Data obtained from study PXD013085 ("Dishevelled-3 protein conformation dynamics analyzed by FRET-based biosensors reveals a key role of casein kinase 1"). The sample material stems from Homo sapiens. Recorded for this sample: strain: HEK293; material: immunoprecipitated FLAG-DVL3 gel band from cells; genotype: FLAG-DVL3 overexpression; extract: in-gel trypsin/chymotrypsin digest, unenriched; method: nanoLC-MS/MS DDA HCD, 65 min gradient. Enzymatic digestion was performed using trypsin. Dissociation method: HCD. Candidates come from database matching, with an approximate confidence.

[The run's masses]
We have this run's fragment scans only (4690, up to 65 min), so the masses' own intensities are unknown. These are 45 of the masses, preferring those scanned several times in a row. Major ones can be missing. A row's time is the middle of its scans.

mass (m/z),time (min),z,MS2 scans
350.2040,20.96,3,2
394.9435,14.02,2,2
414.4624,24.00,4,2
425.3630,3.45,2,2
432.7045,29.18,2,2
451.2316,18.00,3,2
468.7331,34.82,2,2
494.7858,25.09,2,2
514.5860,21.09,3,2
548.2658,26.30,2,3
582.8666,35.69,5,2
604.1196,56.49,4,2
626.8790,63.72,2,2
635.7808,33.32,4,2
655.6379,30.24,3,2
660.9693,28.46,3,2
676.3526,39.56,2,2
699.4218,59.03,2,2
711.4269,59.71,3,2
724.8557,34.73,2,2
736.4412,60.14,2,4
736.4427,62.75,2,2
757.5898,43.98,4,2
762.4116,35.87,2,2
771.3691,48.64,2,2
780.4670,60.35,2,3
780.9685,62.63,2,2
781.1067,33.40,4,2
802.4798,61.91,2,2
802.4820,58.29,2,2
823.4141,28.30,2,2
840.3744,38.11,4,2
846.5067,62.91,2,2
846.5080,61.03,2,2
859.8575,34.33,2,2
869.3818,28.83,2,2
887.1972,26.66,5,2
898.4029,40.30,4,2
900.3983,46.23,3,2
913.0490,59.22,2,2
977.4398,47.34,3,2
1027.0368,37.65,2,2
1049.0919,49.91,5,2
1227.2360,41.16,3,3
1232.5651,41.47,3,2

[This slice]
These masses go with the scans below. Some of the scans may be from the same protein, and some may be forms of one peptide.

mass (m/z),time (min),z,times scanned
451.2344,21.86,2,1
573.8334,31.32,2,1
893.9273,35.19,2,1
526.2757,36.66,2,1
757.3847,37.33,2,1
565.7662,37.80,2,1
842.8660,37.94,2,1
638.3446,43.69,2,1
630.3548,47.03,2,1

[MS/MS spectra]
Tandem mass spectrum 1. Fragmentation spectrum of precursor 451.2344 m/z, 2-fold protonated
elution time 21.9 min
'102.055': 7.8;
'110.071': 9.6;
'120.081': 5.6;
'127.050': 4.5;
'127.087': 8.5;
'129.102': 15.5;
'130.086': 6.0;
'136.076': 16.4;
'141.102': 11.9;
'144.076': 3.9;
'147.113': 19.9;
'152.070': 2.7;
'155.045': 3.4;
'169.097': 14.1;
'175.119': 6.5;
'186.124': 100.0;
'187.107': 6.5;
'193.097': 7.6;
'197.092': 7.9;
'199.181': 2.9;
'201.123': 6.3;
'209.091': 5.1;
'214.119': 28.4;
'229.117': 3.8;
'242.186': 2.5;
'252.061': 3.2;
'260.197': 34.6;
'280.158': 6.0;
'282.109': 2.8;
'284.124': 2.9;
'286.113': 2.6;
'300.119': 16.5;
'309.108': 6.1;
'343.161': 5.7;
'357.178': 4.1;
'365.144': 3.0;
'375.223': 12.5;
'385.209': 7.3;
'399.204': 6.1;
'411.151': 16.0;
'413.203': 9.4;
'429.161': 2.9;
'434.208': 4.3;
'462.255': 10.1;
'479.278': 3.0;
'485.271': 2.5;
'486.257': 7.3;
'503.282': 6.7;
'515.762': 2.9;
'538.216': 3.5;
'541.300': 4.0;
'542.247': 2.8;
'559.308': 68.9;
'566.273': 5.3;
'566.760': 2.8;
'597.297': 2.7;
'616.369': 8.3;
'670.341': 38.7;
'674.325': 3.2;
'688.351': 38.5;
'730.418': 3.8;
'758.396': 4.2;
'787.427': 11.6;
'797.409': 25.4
What each peak is: y1 (147.113) | y2 (260.197) | y3 (375.223) | y4 (462.255) | y5 (559.308) | y5^2 (280.158) | y6 (688.351) | y7 (787.427) | b2 (214.119) | b3 (343.161) | y1-H2O (129.102) | y1-NH3 (130.086) | y2-H2O (242.186) | y5-H2O (541.300) | y6-H2O (670.341) | y7-H2O^2 (385.209) | b2-NH3 (197.092) | a2 (186.124) | int VE-CO (201.123) | int VE (229.117) | int PSD-H2O (282.109) | int PSD (300.119) | int VEPS (413.203) | int EPSD (429.161) | E immonium (102.055)
Sequence: NVEPSDLK, confident, 99%
Source protein: Glycogen phosphorylase, liver form (PYGL, P06737)

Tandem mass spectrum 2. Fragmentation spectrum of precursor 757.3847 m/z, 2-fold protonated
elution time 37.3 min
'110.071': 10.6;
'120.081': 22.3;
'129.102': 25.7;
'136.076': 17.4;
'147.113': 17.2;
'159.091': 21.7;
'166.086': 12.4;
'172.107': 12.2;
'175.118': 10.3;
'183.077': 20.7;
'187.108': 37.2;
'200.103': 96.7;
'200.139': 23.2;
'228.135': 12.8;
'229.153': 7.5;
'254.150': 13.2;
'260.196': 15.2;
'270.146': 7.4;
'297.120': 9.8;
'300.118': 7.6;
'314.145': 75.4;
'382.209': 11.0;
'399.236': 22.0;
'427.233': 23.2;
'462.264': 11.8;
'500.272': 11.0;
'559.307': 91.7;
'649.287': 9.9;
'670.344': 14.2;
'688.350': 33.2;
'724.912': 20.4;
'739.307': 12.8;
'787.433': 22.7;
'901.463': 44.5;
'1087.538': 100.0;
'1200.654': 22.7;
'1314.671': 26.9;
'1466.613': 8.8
Against scan 1, the neutral mass is about 612.30 Da heavier. Recurring here: that scan's y1, y2, y5 and y6.
What each peak is: y1 (147.113) | y2 (260.196) | y5 (559.307) | y6 (688.350) | y8 (901.463) | y9 (1087.538) | y11 (1314.671) | b2 (200.103) | b3 (314.145) | b4 (427.233) | y1-H2O (129.102) | y6-H2O (670.344) | b2-NH3 (183.077) | b3-NH3 (297.120) | a2 (172.107) | a4 (399.236) | int NI-CO (200.139) | int NI (228.135) | int PSD (300.118) | W immonium (159.091)
Sequence: AQNIWNVEPSDLK, confident, 99%
Source protein: Glycogen phosphorylase, liver form (PYGL, P06737)

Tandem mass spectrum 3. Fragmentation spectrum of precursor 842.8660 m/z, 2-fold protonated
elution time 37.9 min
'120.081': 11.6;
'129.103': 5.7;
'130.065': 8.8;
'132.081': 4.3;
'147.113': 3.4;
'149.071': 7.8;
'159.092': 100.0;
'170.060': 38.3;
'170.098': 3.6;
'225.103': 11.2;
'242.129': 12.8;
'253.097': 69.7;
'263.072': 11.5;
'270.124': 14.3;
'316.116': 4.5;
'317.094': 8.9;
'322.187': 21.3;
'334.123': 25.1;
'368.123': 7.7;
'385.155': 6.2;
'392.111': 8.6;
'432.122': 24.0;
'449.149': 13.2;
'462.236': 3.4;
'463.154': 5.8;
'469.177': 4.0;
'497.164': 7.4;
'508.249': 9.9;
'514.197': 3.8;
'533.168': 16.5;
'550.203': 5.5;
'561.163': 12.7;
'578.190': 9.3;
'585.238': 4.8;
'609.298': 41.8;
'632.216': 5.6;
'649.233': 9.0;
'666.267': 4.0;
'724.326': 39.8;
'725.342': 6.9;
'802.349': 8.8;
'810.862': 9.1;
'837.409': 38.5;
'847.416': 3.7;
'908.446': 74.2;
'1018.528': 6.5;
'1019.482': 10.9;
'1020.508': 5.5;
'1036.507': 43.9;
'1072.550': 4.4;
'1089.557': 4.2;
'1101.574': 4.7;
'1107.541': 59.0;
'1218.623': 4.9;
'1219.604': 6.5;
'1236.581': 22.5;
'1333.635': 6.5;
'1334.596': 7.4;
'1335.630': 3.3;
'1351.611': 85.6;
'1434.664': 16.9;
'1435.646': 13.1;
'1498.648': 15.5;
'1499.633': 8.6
What each peak is: y2 (322.187) | y4 (508.249) | y5 (609.298) | y6 (724.326) | y7 (837.409) | y8 (908.446) | y9 (1036.507) | y10 (1107.541) | y11 (1236.581) | y12 (1351.611) | y13 (1498.648) | b2 (334.123) | b3 (449.149) | b4 (578.190) | b5 (649.233) | y9-NH3 (1019.482) | y12-NH3 (1334.596) | b2-CH4SO (270.124) | precursor-CH4SO^2 (810.862) | int M(+15.99)D (263.072) | int DEA (316.116) | int M(+15.99)DE (392.111) | F immonium (120.081) | W immonium (159.092)
Sequence: WM(+15.99)DEAQALDTADRF, confident, 99%
Source protein: N-alpha-acetyltransferase 15, NatA auxiliary subunit (NAA15, Q9BXJ9)

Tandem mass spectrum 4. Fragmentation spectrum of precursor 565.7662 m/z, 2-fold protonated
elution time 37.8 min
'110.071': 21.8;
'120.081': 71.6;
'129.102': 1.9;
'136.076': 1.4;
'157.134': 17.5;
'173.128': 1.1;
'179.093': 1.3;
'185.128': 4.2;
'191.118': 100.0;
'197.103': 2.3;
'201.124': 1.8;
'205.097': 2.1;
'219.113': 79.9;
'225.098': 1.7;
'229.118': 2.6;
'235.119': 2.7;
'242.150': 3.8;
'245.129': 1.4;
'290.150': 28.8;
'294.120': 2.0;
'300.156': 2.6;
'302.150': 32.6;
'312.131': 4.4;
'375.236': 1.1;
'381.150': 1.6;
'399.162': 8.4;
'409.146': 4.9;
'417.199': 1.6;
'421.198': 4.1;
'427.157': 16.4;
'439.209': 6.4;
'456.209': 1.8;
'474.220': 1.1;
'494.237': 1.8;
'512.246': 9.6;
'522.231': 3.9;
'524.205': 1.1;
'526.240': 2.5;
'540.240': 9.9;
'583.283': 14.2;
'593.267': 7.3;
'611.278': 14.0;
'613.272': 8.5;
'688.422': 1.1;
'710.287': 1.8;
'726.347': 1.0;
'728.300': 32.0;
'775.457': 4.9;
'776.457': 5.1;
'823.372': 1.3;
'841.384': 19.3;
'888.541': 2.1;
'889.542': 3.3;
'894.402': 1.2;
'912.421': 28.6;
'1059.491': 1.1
What each peak is: y1 (205.097) | y2 (302.150) | y3 (439.209) | y4 (526.240) | y5 (613.272) | y6 (728.300) | y7 (841.384) | y7^2 (421.198) | y8 (912.421) | y9 (1059.491) | b2 (219.113) | b3 (290.150) | y6-H2O (710.287) | y7-H2O (823.372) | y8-H2O (894.402) | a2 (191.118) | int AI-CO (157.134) | int AI (185.128) | int SH-CO (197.103) | int ID-CO (201.124) | int SH (225.098) | int ID (229.118) | int HP (235.119) | int SSH-H2O (294.120) | int AID (300.156) | int SSH (312.131) | int DSSH (427.157) | H immonium (110.071) | F immonium (120.081)
Sequence: AFAIDSSHPW, confident, 99%
Source protein: N-alpha-acetyltransferase 15, NatA auxiliary subunit (NAA15, Q9BXJ9)

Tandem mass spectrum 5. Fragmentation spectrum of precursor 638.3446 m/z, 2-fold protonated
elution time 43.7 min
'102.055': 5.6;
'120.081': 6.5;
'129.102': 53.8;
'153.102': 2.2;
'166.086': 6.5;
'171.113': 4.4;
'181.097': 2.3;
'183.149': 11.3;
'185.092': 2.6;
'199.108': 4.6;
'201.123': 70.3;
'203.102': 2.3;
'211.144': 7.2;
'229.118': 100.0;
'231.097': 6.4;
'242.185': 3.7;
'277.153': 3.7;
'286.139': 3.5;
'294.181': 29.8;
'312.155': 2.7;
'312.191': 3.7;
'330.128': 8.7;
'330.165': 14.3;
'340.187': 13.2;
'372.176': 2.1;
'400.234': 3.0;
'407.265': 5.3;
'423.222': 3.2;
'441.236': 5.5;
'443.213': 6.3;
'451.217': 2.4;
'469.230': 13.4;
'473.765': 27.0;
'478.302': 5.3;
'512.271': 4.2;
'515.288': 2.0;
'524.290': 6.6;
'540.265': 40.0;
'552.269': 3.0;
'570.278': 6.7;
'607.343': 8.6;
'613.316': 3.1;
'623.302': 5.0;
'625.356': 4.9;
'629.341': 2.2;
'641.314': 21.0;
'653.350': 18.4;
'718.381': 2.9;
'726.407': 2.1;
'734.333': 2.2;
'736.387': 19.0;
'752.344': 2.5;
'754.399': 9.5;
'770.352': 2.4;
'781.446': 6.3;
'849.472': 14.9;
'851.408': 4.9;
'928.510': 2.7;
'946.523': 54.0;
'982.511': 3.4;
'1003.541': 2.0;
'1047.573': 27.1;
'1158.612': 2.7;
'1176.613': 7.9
What each peak is: y1 (166.086) | y2 (294.181) | y3 (407.265) | y4 (478.302) | y5 (607.343) | y6 (736.387) | y7 (849.472) | y8 (946.523) | y8^2 (473.765) | y9 (1047.573) | y9^2 (524.290) | y10 (1176.613) | b2 (229.118) | b3 (330.165) | b9 (982.511) | y2-NH3 (277.153) | y6-H2O (718.381) | y8-H2O (928.510) | y9-H2O^2 (515.288) | y10-H2O (1158.612) | b3-H2O (312.155) | b8-H2O (851.408) | a2 (201.123) | precursor-H2O^2 (629.341) | int TP-CO (171.113) | int TP-H2O (181.097) | int PL-CO (183.149) | int TP (199.108) | int ET-CO (203.102) | int PL (211.144) | int ET (231.097) | int IK (242.185) | int TPL (312.191) | int EEA (330.128) | int PLE (340.187) | int LEE (372.176) | int ETPL (441.236) | int LEEA (443.213) | int PLEE (469.230) | int PLEEA (540.265) | int PLEEAI (653.350) | E immonium (102.055) | F immonium (120.081)
Sequence: VETPLEEAIKF, confident, 99%
Source protein: N-alpha-acetyltransferase 15, NatA auxiliary subunit (NAA15, Q9BXJ9)

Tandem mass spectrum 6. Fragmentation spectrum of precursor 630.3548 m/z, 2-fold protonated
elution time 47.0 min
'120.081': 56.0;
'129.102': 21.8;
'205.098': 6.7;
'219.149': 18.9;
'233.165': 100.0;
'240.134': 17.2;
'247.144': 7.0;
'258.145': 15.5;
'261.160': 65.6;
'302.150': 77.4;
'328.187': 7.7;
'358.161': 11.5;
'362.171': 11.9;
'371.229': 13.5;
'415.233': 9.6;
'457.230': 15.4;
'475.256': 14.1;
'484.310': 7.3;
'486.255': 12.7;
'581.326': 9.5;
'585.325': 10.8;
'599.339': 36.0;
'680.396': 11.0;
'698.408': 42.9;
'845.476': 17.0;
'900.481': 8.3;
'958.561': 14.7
What each peak is: y1 (205.098) | y2 (302.150) | y3 (415.233) | y7 (900.481) | b2 (261.160) | b4 (475.256) | b7 (845.476) | b8 (958.561) | a2 (233.165) | int FV-CO (219.149) | int EK-H2O (240.134) | int FV (247.144) | int EK (258.145) | int VDI (328.187) | int DIE (358.161) | int FVD (362.171) | int IEK (371.229) | int VDIE (457.230) | int IEKL (484.310) | int DIEK (486.255) | F immonium (120.081)
Sequence: IFVDIEKLPW, confident, 99%
Source protein: Glycogen phosphorylase, liver form (PYGL, P06737)

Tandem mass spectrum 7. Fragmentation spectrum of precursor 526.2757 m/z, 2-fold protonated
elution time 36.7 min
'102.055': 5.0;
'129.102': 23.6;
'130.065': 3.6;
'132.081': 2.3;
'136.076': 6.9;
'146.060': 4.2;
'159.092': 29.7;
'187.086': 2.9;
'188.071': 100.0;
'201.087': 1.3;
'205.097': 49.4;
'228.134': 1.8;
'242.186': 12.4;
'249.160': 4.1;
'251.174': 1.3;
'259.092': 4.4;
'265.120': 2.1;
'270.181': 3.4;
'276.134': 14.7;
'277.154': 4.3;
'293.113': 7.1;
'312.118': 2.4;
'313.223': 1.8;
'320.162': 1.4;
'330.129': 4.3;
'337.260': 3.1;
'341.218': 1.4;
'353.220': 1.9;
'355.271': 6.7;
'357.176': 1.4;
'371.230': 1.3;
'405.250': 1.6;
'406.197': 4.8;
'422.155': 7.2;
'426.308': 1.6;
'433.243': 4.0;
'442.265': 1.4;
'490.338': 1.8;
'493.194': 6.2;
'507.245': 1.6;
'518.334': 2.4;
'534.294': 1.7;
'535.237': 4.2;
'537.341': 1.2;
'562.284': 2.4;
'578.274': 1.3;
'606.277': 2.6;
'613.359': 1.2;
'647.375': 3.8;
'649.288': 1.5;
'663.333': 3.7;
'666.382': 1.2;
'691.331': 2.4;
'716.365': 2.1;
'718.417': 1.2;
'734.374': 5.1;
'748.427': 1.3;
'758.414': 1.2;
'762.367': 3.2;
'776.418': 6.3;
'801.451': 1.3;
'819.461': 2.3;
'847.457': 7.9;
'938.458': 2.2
What each peak is: y1 (205.097) | y2 (276.134) | y7 (938.458) | b2 (242.186) | b3 (355.271) | b4 (518.334) | b5 (647.375) | b6 (776.418) | b7 (847.457) | y1-H2O (187.086) | b3-H2O (337.260) | b6-H2O (758.414) | a4 (490.338) | a6 (748.427) | a7 (819.461) | int EEA-H2O (312.118) | int EEA (330.129) | int KIY (405.250) | int IYE (406.197) | int YEE (422.155) | int YEEA (493.194) | int KIYE (534.294) | int IYEE (535.237) | E immonium (102.055) | Y immonium (136.076) | W immonium (159.092)
Sequence: LKIYEEAW, confident, 99%
Source protein: N-alpha-acetyltransferase 15, NatA auxiliary subunit (NAA15, Q9BXJ9)

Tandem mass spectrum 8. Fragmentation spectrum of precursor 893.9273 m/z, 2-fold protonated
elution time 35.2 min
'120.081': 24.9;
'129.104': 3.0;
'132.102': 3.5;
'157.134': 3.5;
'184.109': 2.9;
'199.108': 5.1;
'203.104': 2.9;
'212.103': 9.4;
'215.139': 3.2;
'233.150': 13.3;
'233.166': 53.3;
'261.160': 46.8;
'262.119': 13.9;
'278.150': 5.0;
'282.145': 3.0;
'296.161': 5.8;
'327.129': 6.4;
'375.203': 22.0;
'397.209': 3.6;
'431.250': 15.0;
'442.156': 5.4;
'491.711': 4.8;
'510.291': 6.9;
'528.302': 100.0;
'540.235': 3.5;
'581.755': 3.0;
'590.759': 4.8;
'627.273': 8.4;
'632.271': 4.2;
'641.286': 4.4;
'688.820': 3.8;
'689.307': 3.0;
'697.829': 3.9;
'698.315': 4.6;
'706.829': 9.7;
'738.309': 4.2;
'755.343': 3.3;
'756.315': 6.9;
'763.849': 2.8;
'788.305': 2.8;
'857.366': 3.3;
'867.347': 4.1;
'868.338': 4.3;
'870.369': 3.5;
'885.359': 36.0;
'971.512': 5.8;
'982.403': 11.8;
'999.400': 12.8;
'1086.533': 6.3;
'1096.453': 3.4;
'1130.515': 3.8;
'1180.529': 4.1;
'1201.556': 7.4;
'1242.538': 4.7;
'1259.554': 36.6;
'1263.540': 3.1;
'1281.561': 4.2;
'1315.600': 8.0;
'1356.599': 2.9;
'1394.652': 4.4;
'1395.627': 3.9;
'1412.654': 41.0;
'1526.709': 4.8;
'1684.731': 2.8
What each peak is: y1 (132.102) | y2 (233.150) | y4 (431.250) | y5 (528.302) | y9 (971.512) | y10 (1086.533) | y11 (1201.556) | y12 (1315.600) | y13 (1412.654) | y13^2 (706.829) | y14 (1526.709) | y14^2 (763.849) | b2 (261.160) | b3 (375.203) | b10 (1130.515) | b11 (1259.554) | b12 (1356.599) | y2-H2O (215.139) | y5-H2O (510.291) | y13-H2O (1394.652) | y13-NH3 (1395.627) | y13-H2O^2 (697.829) | y13-NH3^2 (698.315) | y14-NH3^2 (755.343) | b11-NH3 (1242.538) | a2 (233.166) | int NP-CO (184.109) | int PT (199.108) | int TT (203.104) | int NP (212.103) | int FN (262.119) | int PPT-H2O (278.150) | int PPT (296.161) | int PND (327.129) | int PPTT (397.209) | int PNDD (442.156) | int PNDDGK (627.273) | F immonium (120.081)
Sequence: LFNPNDDGKEEPPTTL, confident, 99%
Source protein: N-alpha-acetyltransferase 15, NatA auxiliary subunit (NAA15, Q9BXJ9)

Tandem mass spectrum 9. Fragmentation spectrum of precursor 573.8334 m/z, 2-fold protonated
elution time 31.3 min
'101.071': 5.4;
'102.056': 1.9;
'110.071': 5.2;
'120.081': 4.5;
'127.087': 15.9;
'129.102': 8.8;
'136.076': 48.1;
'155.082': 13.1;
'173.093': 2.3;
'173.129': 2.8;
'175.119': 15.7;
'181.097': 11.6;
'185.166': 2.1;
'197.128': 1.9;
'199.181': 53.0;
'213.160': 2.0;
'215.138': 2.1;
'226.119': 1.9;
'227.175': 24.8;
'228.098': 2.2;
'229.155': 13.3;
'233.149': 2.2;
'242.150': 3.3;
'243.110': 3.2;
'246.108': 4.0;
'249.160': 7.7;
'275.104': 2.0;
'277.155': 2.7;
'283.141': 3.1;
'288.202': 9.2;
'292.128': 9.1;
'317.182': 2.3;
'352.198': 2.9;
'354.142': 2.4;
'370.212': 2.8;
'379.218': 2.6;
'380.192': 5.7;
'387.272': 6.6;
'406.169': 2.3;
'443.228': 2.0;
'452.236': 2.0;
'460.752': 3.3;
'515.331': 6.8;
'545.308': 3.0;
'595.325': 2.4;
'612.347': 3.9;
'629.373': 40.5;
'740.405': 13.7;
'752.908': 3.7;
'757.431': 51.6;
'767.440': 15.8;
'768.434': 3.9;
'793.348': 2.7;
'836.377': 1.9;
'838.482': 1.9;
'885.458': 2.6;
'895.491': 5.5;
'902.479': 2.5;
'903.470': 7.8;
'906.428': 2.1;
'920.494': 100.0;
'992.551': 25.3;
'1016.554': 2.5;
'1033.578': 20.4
What each peak is: y1 (175.119) | y2 (288.202) | y3 (387.272) | y4 (515.331) | y5 (629.373) | y6 (757.431) | y6^2 (379.218) | y7 (920.494) | y7^2 (460.752) | y8 (1033.578) | b2 (227.175) | y5-NH3 (612.347) | y6-NH3 (740.405) | y7-NH3 (903.470) | y7-NH3^2 (452.236) | y8-NH3 (1016.554) | a2 (199.181) | int VL-CO (185.166) | int VL (213.160) | int QN (243.110) | int LY-CO (249.160) | int LY (277.155) | int YQ (292.128) | int YQN (406.169) | Q immonium (101.071) | Y immonium (136.076)
Sequence: LLYQNQVLR, confident, 99%
Source protein: N-alpha-acetyltransferase 15, NatA auxiliary subunit (NAA15, Q9BXJ9)

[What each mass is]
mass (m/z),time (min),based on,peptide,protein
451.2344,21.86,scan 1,NVEPSDLK,PYGL
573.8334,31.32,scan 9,LLYQNQVLR,NAA15
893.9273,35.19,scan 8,LFNPNDDGKEEPPTTL,NAA15
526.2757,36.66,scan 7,LKIYEEAW,NAA15
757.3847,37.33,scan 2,AQNIWNVEPSDLK,PYGL
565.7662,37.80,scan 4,AFAIDSSHPW,NAA15
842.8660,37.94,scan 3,WM(+15.99)DEAQALDTADRF,NAA15
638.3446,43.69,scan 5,VETPLEEAIKF,NAA15
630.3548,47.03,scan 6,IFVDIEKLPW,PYGL

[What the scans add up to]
- Scans 1, 2 and 6: 3 peptides of Glycogen phosphorylase, liver form (PYGL, P06737). These scans cover residues 353-362 and 822-834 of its 847 residues.
- Scans 3, 4, 5, 7, 8 and 9: 6 peptides of N-alpha-acetyltransferase 15, NatA auxiliary subunit (NAA15, Q9BXJ9). These scans cover residues 193-201, 277-284, 358-373, 430-443, 650-660 and 698-707 of its 866 residues.